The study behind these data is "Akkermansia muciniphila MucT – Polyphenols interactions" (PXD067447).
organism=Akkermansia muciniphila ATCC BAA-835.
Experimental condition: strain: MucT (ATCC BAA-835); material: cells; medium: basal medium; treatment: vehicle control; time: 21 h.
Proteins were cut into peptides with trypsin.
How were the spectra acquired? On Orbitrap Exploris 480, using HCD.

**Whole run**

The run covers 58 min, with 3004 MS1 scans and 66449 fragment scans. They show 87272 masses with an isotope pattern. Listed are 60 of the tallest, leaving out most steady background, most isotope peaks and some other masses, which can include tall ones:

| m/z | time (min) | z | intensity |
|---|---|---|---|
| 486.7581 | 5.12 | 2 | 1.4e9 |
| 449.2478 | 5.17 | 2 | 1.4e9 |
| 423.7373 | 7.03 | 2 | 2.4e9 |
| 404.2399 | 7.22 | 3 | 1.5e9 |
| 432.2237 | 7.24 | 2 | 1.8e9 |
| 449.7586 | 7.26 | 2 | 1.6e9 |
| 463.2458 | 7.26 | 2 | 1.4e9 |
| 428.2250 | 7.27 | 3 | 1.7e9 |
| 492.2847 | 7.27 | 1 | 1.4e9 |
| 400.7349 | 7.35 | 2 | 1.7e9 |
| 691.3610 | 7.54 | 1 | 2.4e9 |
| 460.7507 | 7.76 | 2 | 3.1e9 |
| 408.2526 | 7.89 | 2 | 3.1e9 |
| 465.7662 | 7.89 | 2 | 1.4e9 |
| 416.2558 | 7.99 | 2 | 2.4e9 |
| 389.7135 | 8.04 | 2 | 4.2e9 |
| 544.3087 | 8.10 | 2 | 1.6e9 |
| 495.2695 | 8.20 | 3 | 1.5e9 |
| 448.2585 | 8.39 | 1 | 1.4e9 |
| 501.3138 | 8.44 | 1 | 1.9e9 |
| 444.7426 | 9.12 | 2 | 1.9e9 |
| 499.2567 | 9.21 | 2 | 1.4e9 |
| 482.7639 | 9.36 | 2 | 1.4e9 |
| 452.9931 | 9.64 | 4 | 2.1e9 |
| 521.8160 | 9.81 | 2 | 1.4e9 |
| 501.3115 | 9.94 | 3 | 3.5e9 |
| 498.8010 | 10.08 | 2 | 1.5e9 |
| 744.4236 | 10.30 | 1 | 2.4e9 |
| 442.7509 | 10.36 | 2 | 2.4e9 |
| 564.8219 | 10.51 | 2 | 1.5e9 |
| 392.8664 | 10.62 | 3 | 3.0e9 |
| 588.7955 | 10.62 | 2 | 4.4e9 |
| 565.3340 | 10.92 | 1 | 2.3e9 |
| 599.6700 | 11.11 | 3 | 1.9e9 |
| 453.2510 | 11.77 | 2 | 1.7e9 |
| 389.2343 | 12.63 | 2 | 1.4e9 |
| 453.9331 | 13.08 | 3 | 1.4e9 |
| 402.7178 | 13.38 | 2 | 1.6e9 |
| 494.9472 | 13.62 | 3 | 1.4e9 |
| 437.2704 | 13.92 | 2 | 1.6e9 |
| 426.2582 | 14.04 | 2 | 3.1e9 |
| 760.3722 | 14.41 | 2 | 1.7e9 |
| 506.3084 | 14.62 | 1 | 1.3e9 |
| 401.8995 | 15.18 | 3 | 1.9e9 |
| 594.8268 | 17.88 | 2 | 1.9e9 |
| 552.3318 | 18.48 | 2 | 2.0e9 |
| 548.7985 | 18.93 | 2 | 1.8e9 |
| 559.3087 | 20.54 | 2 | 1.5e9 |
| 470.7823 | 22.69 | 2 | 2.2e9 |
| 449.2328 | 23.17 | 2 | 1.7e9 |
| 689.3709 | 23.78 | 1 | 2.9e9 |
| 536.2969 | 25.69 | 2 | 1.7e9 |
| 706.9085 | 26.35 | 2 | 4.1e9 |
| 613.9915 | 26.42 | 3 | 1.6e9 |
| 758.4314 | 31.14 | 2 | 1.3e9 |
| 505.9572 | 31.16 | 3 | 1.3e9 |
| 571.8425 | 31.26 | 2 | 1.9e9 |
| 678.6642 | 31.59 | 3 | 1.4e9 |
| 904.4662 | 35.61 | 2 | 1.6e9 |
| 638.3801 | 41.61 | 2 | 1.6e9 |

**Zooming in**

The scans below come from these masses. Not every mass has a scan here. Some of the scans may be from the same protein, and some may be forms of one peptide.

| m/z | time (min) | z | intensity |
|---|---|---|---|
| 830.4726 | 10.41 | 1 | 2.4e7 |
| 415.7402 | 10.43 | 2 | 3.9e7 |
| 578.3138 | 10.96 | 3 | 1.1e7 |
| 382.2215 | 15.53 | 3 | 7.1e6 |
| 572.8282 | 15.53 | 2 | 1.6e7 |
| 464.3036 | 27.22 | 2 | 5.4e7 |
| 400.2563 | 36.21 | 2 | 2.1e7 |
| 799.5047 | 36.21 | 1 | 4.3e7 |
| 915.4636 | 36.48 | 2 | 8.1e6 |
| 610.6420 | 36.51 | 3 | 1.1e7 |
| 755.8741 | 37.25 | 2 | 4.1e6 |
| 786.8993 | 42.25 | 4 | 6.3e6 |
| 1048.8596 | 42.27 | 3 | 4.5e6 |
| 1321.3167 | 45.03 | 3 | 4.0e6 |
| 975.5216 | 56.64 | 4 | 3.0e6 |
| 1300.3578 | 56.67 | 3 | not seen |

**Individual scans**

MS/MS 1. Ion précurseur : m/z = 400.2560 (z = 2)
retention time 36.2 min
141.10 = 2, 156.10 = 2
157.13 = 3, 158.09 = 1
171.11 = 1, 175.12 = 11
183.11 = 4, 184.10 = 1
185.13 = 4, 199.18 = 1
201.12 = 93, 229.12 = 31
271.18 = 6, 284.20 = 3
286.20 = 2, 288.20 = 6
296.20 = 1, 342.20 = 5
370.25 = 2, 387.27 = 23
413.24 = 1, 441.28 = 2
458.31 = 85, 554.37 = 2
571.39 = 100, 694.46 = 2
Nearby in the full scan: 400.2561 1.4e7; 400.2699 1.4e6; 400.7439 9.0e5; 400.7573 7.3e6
Sequence: DLLAVLR (confident, 99%)
Annotated peaks: [(157.13, "internal LA-CO"), (158.09, "y1-NH3"), (171.11, "internal AV"), (175.12, "y1"), (185.13, "internal LA"), (201.12, "a2"), (229.12, "b2"), (271.18, "y2-NH3"), (284.20, "internal LAV"), (286.20, "y5^2+"), (288.20, "y2"), (342.20, "b3"), (370.25, "y3-NH3"), (387.27, "y3"), (413.24, "b4"), (441.28, "y4-NH3"), (458.31, "y4"), (554.37, "y5-NH3"), (571.39, "y5")]

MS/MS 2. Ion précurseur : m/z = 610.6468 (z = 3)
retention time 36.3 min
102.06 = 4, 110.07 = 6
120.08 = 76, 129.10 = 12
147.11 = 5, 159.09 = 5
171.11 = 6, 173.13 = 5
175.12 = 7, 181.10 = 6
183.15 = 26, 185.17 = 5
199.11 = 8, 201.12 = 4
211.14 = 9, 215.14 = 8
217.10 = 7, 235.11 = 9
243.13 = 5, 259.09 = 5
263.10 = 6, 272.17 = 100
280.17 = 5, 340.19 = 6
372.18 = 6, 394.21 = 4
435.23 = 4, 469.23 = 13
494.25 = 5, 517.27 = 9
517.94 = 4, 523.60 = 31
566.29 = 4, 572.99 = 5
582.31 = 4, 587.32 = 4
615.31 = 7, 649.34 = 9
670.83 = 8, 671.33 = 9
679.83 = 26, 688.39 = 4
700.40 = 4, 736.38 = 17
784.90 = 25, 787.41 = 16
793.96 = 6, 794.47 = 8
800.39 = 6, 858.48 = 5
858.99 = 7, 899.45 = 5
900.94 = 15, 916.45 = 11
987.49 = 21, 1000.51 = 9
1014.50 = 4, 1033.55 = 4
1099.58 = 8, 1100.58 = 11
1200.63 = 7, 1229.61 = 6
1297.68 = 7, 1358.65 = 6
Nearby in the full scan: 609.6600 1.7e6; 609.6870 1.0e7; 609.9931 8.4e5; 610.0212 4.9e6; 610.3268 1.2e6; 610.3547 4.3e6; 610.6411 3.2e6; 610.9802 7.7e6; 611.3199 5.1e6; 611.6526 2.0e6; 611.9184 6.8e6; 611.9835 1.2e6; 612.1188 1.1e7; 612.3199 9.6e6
Sequence: GGFPIEEIAEGTYKYR (probable, 90%)
Annotated peaks: [(102.06, "immonium E"), (120.08, "immonium F"), (175.12, "y1"), (340.19, "internal PIE"), (372.18, "internal IEE"), (394.21, "y6^2+"), (469.23, "internal PIEE"), (494.25, "y8^2+"), (523.60, "y13^3+"), (615.31, "y10^2+"), (670.83, "y11-H2O^2+"), (671.33, "y11-H2O^2+ isotope"), (679.83, "y11^2+"), (736.38, "y12^2+"), (784.90, "y13^2+"), (787.41, "y6"), (916.45, "y7"), (987.49, "y8"), (1100.58, "y9"), (1229.61, "y10"), (1358.65, "y11")]

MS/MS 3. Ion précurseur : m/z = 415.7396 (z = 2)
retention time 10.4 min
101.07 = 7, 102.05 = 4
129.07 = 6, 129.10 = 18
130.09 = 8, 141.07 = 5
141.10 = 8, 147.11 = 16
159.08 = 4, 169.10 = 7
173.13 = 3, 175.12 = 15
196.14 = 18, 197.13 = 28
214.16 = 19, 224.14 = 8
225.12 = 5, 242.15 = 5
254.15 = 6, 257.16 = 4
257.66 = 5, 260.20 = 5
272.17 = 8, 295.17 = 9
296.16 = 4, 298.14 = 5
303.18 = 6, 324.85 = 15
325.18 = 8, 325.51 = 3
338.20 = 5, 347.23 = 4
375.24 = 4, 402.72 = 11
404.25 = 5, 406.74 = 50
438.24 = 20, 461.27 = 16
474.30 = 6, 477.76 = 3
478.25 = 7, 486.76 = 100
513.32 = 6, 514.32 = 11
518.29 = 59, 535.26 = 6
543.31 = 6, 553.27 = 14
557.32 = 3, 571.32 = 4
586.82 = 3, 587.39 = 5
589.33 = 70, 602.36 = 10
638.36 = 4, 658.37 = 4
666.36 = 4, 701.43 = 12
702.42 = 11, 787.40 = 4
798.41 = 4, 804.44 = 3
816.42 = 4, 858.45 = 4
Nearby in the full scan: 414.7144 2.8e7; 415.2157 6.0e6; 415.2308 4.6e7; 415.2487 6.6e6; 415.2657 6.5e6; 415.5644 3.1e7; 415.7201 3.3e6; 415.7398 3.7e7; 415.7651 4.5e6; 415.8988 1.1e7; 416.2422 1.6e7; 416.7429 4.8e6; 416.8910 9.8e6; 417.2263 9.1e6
Sequence: QLAGGGSLK (confident, 99%)
Annotated peaks: [(101.07, "a1"), (129.07, "internal AG"), (129.10, "y1-H2O"), (130.09, "y1-NH3"), (147.11, "y1"), (214.16, "a2"), (224.14, "b2-H2O"), (225.12, "b2-NH3"), (242.15, "b2"), (260.20, "y2"), (295.17, "y7^2+"), (296.16, "b3-NH3"), (347.23, "y3"), (404.25, "y4"), (406.74, "prec-H2O^2+"), (461.27, "y5"), (518.29, "y6"), (553.27, "b7-H2O"), (571.32, "y7-H2O"), (589.33, "y7"), (666.36, "b8-H2O"), (702.42, "y8")]
Looks chimeric with: KNIVLSR, charge 2, m/z 415.27; its peaks: y1 175.12, y3 375.24, y4 474.30, y5 587.39, y6 701.43

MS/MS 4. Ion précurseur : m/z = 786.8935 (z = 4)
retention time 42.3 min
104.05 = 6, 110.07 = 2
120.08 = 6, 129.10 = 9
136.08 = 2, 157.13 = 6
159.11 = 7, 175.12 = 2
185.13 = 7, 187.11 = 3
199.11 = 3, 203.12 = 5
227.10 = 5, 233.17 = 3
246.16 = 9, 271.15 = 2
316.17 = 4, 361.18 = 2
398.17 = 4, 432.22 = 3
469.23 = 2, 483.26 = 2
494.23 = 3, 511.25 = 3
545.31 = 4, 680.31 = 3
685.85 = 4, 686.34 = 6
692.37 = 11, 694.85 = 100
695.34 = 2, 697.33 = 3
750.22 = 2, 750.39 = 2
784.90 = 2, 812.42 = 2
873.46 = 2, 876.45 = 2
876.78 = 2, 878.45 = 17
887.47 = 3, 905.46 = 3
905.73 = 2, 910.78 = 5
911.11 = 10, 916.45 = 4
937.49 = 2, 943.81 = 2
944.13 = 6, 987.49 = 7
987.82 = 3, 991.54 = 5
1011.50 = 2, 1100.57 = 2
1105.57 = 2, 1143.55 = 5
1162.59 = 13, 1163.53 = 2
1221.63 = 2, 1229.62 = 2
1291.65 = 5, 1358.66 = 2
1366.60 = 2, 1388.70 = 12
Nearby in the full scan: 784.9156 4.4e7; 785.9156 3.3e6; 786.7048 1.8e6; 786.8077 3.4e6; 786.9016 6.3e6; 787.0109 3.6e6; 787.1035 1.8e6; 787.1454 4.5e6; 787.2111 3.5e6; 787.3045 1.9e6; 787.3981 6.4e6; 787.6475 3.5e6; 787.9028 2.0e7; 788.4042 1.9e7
Relative to scan 2, the neutral mass is about 1314.63 Da heavier. Shared peaks include scan 2's y1, y7, y8, y9, y10, y11 and y13^2+.
Sequence: LAMVCADLNVERGGFPIEEIAEGTYKYR (probable, 90%)
Annotated peaks: [(104.05, "immonium M"), (120.08, "immonium F"), (136.08, "immonium Y"), (157.13, "a2"), (175.12, "y1"), (185.13, "b2"), (316.17, "b3"), (784.90, "y13^2+"), (876.45, "y23^3+"), (910.78, "y24^3+"), (911.11, "y24^3+ isotope"), (916.45, "y7"), (943.81, "y25^3+"), (987.49, "y8"), (1100.57, "y9"), (1229.62, "y10"), (1358.66, "y11")]

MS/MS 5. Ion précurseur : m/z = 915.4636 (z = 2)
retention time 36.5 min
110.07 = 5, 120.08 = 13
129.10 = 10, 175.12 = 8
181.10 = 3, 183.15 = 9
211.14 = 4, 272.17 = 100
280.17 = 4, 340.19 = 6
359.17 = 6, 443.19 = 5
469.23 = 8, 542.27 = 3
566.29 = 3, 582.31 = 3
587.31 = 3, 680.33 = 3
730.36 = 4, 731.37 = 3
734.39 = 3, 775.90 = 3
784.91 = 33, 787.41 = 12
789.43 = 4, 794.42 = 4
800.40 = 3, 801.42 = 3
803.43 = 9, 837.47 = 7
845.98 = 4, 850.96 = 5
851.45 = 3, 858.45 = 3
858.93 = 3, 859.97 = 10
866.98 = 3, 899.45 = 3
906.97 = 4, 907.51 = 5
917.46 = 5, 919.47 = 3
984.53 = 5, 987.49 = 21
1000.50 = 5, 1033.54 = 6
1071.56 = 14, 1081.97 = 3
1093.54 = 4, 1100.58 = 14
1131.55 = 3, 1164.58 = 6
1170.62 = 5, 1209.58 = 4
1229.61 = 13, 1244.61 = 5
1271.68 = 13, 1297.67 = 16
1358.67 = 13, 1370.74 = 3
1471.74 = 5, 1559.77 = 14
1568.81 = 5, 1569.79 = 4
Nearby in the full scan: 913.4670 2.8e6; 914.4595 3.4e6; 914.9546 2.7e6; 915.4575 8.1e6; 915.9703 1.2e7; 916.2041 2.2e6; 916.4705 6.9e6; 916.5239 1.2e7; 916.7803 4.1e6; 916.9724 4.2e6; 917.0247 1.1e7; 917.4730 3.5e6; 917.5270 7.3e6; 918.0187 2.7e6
The same neutral mass as scan 2, in a different charge state and at about the same time. Shared peaks include that scan's y1, y6, y8, y9, y10, y11 and y13^2+.
Sequence: GGFPIEEIAEGTYKYR (probable, 90%)
Annotated peaks: [(120.08, "immonium F"), (175.12, "y1"), (340.19, "internal PIE"), (359.17, "b4"), (469.23, "internal PIEE"), (582.31, "internal PIEEI"), (775.90, "y13-H2O^2+"), (784.91, "y13^2+"), (787.41, "y6"), (858.45, "y14^2+"), (987.49, "y8"), (1100.58, "y9"), (1229.61, "y10"), (1358.67, "y11"), (1471.74, "y12"), (1568.81, "y13")]
Looks chimeric with: FDPTVTVSFHLTVDPR, charge 2, m/z 915.97; its peaks: y2 272.17, y8 984.53, y9 1071.56, b10 1131.55, y10 1170.62, y11 1271.68, y12 1370.74, b14 1559.77

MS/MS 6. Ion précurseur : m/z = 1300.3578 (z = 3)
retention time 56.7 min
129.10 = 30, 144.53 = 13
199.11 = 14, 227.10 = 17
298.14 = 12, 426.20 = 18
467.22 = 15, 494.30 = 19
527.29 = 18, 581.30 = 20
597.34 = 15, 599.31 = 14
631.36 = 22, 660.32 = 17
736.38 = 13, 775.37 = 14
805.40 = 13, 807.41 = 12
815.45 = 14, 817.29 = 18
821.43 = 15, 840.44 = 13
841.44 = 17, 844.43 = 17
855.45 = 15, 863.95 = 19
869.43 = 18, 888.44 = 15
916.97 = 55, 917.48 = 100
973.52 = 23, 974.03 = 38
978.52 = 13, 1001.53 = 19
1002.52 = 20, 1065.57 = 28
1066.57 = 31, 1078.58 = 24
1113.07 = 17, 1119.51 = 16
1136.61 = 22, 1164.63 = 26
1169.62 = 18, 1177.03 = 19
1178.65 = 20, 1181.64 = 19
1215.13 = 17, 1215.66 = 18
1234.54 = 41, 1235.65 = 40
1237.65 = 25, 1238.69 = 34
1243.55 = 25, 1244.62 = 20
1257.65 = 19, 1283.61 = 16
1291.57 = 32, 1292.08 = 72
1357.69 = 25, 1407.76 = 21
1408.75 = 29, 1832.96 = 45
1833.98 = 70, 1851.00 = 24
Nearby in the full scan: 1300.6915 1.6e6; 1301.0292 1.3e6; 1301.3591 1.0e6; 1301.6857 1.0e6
Sequence: DSKTLDDLIENIIANAGGILPEAQGLTASYALHAYLK (probable, 90%)
Annotated peaks: [(129.10, "y1-H2O"), (298.14, "internal PEA"), (426.20, "internal PEAQ"), (494.30, "y4"), (527.29, "b5-H2O"), (631.36, "y5"), (660.32, "b6"), (855.45, "b16-NH3^2+"), (863.95, "b16^2+"), (888.44, "b8"), (916.97, "y17^2+"), (917.48, "y17^2+ isotope"), (973.52, "y18^2+"), (974.03, "y18^2+ isotope"), (1001.53, "b9"), (1065.57, "y9"), (1066.57, "y9 isotope"), (1078.58, "y21-NH3^2+"), (1136.61, "y10"), (1215.13, "y24^2+"), (1237.65, "y11"), (1244.62, "b11"), (1357.69, "b12"), (1407.76, "y13"), (1408.75, "b28-H2O^2+"), (1832.96, "y17"), (1833.98, "y17 isotope")]

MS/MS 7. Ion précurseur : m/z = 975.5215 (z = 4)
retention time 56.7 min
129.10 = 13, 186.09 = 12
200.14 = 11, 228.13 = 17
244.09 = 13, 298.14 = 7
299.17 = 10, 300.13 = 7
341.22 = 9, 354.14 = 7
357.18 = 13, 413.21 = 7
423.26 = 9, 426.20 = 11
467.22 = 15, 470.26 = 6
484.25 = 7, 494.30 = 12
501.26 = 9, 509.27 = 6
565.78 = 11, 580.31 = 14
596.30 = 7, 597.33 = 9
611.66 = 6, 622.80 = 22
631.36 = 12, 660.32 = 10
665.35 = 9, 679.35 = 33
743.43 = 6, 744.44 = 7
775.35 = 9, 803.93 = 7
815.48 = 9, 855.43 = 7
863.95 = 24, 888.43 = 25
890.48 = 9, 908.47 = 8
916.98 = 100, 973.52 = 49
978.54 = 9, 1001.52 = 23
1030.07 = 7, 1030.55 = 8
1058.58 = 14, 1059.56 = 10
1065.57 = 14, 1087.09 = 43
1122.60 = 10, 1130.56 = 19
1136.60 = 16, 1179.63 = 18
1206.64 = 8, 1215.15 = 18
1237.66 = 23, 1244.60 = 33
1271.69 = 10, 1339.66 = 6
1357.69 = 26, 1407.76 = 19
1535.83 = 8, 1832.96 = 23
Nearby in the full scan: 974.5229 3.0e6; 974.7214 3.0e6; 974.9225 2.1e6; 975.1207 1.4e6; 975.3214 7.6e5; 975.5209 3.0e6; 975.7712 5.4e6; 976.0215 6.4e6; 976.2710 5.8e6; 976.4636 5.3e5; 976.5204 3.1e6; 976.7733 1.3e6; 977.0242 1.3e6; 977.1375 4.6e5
Same neutral mass as scan 6, at another charge and at about the same time. The peaks in common include that scan's y9, y10, y11, y13, y17, y17^2+, y18^2+ and y24^2+.
Sequence: DSKTLDDLIENIIANAGGILPEAQGLTASYALHAYLK (confident, 99%)
Annotated peaks: [(129.10, "y1-H2O"), (186.09, "internal AN"), (200.14, "internal NI-CO"), (228.13, "internal NI"), (244.09, "internal EN"), (298.14, "internal PEA"), (299.17, "internal IAN"), (300.13, "internal NAGG"), (341.22, "internal NII"), (357.18, "internal IEN"), (423.26, "y3"), (426.20, "internal PEAQ"), (470.26, "internal LIEN"), (494.30, "y4"), (501.26, "b9^2+"), (565.78, "b10^2+"), (596.30, "internal PEAQGL"), (611.66, "y17^3+"), (622.80, "b11^2+"), (631.36, "y5"), (660.32, "b6"), (679.35, "b12^2+"), (744.44, "y6"), (775.35, "b7"), (803.93, "y15^2+"), (815.48, "y7"), (855.43, "b16-NH3^2+"), (863.95, "b16^2+"), (888.43, "b8"), (908.47, "y17-NH3^2+"), (916.98, "y17^2+"), (973.52, "y18^2+"), (978.54, "y8"), (1001.52, "b9"), (1030.07, "y19^2+"), (1058.58, "y20^2+"), (1065.57, "y9"), (1087.09, "y21^2+"), (1122.60, "y22^2+"), (1130.56, "b10"), (1136.60, "y10"), (1179.63, "y23^2+"), (1206.64, "y24-NH3^2+"), (1215.15, "y24^2+"), (1237.66, "y11"), (1244.60, "b11"), (1271.69, "y25^2+"), (1357.69, "b12"), (1407.76, "y13"), (1535.83, "y14"), (1832.96, "y17")]

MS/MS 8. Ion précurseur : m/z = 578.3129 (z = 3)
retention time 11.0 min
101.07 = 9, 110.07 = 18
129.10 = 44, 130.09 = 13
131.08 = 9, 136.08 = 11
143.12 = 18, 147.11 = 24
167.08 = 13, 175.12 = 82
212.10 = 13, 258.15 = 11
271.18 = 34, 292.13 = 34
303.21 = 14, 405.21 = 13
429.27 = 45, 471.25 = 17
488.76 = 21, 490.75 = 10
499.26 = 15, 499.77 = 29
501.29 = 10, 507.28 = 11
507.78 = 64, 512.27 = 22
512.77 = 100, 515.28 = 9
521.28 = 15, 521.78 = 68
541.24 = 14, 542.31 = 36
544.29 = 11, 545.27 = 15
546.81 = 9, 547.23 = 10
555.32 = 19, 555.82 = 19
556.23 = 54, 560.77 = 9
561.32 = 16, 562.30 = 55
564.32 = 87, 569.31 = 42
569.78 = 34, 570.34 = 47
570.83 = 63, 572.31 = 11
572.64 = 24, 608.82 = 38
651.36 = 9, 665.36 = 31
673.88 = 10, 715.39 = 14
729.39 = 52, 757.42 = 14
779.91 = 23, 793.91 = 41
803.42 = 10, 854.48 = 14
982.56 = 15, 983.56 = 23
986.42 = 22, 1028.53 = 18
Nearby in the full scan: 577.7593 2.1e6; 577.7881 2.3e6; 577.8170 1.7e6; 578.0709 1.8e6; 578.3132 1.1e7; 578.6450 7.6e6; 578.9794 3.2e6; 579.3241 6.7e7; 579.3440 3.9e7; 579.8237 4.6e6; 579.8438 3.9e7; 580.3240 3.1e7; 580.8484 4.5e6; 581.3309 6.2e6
Sequence: RLLSGTESRSEIQEK (probable, 90%)
Annotated peaks: [(101.07, "immonium Q"), (129.10, "y1-H2O"), (130.09, "y1-NH3"), (147.11, "y1"), (258.15, "y2-H2O"), (488.76, "y8^2+"), (544.29, "b10^2+"), (572.31, "prec-H2O^3+"), (572.64, "prec-NH3^3+"), (608.82, "b11^2+"), (665.36, "b12^2+"), (729.39, "b13^2+"), (757.42, "b7"), (793.91, "b14^2+")]

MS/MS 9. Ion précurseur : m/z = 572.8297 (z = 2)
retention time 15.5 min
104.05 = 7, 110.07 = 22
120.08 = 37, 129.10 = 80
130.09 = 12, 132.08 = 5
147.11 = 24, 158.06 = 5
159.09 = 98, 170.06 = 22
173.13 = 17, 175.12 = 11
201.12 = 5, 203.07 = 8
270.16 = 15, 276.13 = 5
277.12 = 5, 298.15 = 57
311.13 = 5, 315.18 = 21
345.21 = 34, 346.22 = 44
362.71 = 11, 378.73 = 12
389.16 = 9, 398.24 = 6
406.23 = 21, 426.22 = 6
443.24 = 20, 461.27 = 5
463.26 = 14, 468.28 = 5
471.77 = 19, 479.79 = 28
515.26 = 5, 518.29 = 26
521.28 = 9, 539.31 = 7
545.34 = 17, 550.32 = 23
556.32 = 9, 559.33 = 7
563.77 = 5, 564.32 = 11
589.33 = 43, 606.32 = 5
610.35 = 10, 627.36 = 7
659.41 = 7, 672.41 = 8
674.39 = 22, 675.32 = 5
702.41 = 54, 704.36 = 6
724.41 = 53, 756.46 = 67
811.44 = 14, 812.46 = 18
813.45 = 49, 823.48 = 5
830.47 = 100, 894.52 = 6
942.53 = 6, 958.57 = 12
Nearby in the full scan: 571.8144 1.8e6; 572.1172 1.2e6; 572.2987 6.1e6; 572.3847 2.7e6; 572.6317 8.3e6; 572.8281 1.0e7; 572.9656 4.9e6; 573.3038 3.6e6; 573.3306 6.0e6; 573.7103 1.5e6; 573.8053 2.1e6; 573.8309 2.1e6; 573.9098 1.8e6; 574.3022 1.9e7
Relative to scan 3, the neutral mass is about 314.18 Da heavier. Shared peaks include scan 3's y1, y5, y6, y7 and y8. Moved by the same mass: scan 3's b2 to 556.32 (b4 here).
Sequence: WKQLAGGGSLK (confident, 99%)
Annotated peaks: [(129.10, "y1-H2O"), (130.09, "y1-NH3"), (147.11, "y1"), (159.09, "immonium W"), (173.13, "internal SL-CO"), (201.12, "internal SL"), (298.15, "b2-NH3"), (315.18, "b2"), (426.22, "b3-NH3"), (443.24, "b3"), (461.27, "y5"), (479.79, "y10^2+"), (518.29, "y6"), (556.32, "b4"), (564.32, "prec-NH3^2+"), (589.33, "y7"), (627.36, "b5"), (702.41, "y8"), (812.46, "y9-H2O"), (813.45, "y9-NH3"), (830.47, "y9"), (958.57, "y10")]
Looks chimeric with: AGFEVSTEAVPASHKGK, charge 3, m/z 572.30; its peaks: b3 276.13, y7 724.41, y8 823.48, y9 894.52

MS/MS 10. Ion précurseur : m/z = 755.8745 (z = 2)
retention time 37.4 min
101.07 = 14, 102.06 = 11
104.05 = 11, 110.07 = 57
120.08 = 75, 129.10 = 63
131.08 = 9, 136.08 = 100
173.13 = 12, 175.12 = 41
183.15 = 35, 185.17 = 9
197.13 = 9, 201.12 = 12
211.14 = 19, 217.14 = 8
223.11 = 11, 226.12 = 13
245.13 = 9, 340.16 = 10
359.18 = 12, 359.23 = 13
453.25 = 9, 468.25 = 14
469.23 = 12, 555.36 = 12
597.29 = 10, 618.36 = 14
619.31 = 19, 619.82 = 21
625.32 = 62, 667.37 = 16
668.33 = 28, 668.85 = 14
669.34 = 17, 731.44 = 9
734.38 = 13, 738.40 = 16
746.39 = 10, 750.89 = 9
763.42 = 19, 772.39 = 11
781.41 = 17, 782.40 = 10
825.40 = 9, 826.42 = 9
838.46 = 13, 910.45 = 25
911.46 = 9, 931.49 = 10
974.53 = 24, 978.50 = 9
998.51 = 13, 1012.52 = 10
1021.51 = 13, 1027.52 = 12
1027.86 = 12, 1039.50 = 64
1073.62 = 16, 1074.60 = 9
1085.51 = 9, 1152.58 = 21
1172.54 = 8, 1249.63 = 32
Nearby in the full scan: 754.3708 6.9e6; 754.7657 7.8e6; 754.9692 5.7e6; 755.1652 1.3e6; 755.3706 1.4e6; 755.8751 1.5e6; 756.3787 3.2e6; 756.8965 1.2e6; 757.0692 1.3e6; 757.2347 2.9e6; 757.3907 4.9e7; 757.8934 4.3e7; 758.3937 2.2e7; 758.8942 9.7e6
Against scan 5, this peptide measures about 319.18 Da lighter. Moved by the same mass: scan 5's y9 to 781.41 (y7 here), y10 to 910.45 (y8 here), y11 to 1039.50 (y9 here), y12 to 1152.58 (y10 here), y13 to 1249.63 (y11 here).
Sequence: GGFPIEEIAEGTYK (confident, 99%)
Annotated peaks: [(102.06, "immonium E"), (120.08, "immonium F"), (129.10, "y1-H2O"), (136.08, "immonium Y"), (468.25, "y4"), (469.23, "internal PIEE"), (597.29, "y5"), (625.32, "y11^2+"), (668.33, "y6"), (781.41, "y7"), (910.45, "y8"), (1039.50, "y9"), (1152.58, "y10"), (1249.63, "y11")]

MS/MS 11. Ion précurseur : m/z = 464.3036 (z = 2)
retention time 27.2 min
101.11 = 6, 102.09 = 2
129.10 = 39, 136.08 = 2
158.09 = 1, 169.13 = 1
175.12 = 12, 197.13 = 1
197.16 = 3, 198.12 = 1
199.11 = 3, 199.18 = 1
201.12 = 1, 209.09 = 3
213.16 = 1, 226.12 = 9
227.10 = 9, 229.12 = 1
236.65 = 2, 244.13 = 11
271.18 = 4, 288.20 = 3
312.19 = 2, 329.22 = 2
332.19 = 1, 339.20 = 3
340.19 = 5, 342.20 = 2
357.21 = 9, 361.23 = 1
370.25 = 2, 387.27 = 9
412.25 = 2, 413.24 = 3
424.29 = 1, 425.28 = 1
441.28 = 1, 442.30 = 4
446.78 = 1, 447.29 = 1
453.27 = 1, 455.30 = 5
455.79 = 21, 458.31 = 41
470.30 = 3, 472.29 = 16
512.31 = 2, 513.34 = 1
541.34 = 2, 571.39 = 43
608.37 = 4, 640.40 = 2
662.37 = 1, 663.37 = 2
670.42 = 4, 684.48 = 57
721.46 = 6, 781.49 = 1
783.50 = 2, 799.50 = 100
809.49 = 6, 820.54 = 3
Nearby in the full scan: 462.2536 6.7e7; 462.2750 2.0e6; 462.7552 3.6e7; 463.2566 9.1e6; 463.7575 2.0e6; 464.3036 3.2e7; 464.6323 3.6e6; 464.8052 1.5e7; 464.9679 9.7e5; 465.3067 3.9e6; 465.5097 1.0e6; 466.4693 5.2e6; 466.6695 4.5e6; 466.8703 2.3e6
Compared with scan 1, the neutral mass is about 128.10 Da heavier. Shared peaks include scan 1's y1, y2, y3, y4 and y5. Shifted by that mass: scan 1's b2 to 357.21 (b3 here), b3 to 470.30 (b4 here), b4 to 541.34 (b5 here).
Sequence: KDLLAVLR (confident, 99%)
Annotated peaks: [(101.11, "a1"), (158.09, "y1-NH3"), (175.12, "y1"), (201.12, "internal DL-CO"), (213.16, "internal VL"), (226.12, "b2-H2O"), (227.10, "b2-NH3"), (229.12, "internal DL"), (244.13, "b2"), (288.20, "y2"), (312.19, "b6-NH3^2+"), (329.22, "a3"), (339.20, "b3-H2O"), (340.19, "b3-NH3"), (342.20, "internal DLL"), (357.21, "b3"), (370.25, "y3-NH3"), (387.27, "y3"), (413.24, "internal DLLA"), (441.28, "y4-NH3"), (442.30, "a4"), (453.27, "b4-NH3"), (455.79, "prec-NH3^2+"), (458.31, "y4"), (470.30, "b4"), (513.34, "a5"), (541.34, "b5"), (571.39, "y5"), (640.40, "b6"), (684.48, "y6"), (781.49, "y7-H2O"), (799.50, "y7")]

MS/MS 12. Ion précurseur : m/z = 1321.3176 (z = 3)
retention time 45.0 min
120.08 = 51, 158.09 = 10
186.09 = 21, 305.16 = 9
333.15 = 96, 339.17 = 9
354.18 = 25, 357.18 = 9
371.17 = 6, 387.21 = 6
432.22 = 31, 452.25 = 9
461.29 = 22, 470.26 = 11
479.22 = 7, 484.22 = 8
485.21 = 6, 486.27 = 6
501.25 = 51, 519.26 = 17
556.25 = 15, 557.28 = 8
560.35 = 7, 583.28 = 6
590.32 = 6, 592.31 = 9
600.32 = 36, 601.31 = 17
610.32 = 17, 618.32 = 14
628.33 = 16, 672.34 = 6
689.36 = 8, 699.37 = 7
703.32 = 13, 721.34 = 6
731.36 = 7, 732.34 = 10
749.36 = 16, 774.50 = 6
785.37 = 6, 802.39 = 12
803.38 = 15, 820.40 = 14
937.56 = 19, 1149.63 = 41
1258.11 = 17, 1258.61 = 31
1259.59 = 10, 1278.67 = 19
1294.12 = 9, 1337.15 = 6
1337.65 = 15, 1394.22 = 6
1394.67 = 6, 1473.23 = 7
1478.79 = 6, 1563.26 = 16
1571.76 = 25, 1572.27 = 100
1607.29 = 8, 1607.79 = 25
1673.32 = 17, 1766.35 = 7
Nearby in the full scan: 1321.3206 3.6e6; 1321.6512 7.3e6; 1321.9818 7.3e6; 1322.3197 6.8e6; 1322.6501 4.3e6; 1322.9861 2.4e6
Sequence: NAFVSVMAPTGTISAPLGCYDEGTTSIEPDYTLVKWK (probable, 90%)
Annotated peaks: [(120.08, "immonium F"), (158.09, "a2"), (186.09, "b2"), (305.16, "a3"), (333.15, "b3"), (357.18, "internal PTGT"), (371.17, "internal PLGC"), (432.22, "b4"), (461.29, "y3"), (470.26, "internal PTGTI"), (501.25, "b5-H2O"), (519.26, "b5"), (560.35, "y4"), (600.32, "b6-H2O"), (618.32, "b6"), (731.36, "b7-H2O"), (732.34, "b7-NH3"), (749.36, "b7"), (802.39, "b8-H2O"), (803.38, "b8-NH3"), (820.40, "b8"), (937.56, "y7"), (1149.63, "y9"), (1258.11, "y22^2+"), (1258.61, "y22^2+ isotope"), (1278.67, "y10"), (1337.15, "y24^2+"), (1337.65, "y24^2+ isotope"), (1478.79, "y12"), (1563.26, "y29-NH3^2+"), (1571.76, "y29^2+"), (1607.29, "y30^2+"), (1607.79, "y30^2+ isotope")]

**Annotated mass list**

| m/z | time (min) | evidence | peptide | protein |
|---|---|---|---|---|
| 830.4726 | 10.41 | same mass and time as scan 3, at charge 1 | QLAGGGSLK | Vitamin B12-dependent ribonucleotide reductase (B2UNR7) |
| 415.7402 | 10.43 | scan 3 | QLAGGGSLK | Vitamin B12-dependent ribonucleotide reductase (B2UNR7) |
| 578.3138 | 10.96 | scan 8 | RLLSGTESRSEIQEK | Vitamin B12-dependent ribonucleotide reductase (B2UNR7) |
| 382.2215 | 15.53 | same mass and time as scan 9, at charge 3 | WKQLAGGGSLK | Vitamin B12-dependent ribonucleotide reductase (B2UNR7) |
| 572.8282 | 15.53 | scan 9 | WKQLAGGGSLK | Vitamin B12-dependent ribonucleotide reductase (B2UNR7) |
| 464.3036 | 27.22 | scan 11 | KDLLAVLR | Vitamin B12-dependent ribonucleotide reductase (B2UNR7) |
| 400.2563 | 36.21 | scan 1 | DLLAVLR | Vitamin B12-dependent ribonucleotide reductase (B2UNR7) |
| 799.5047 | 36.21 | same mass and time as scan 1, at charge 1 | DLLAVLR | Vitamin B12-dependent ribonucleotide reductase (B2UNR7) |
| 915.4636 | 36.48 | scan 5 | GGFPIEEIAEGTYKYR | Vitamin B12-dependent ribonucleotide reductase (B2UNR7) |
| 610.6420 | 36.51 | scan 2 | GGFPIEEIAEGTYKYR | Vitamin B12-dependent ribonucleotide reductase (B2UNR7) |
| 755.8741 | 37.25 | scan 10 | GGFPIEEIAEGTYK | Vitamin B12-dependent ribonucleotide reductase (B2UNR7) |
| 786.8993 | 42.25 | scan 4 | LAMVCADLNVERGGFPIEEIAEGTYKYR | Vitamin B12-dependent ribonucleotide reductase (B2UNR7) |
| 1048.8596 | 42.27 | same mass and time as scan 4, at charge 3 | LAMVCADLNVERGGFPIEEIAEGTYKYR | Vitamin B12-dependent ribonucleotide reductase (B2UNR7) |
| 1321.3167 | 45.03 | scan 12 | NAFVSVMAPTGTISAPLGCYDEGTTSIEPDYTLVKWK | Vitamin B12-dependent ribonucleotide reductase (B2UNR7) |
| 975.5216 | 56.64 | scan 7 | DSKTLDDLIENIIANAGGILPEAQGLTASYALHAYLK | Vitamin B12-dependent ribonucleotide reductase (B2UNR7) |
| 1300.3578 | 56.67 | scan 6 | DSKTLDDLIENIIANAGGILPEAQGLTASYALHAYLK | Vitamin B12-dependent ribonucleotide reductase (B2UNR7) |

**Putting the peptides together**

- Scans 1, 2, 3, 4, 5, 6, 7, 8, 9, 10, 11 and 12: 10 peptides of Vitamin B12-dependent ribonucleotide reductase (Amuc_1970, B2UNR7). These scans cover residues 497-524, 586-593, 610-646, 684-729 and 795-809 of its 1180 residues.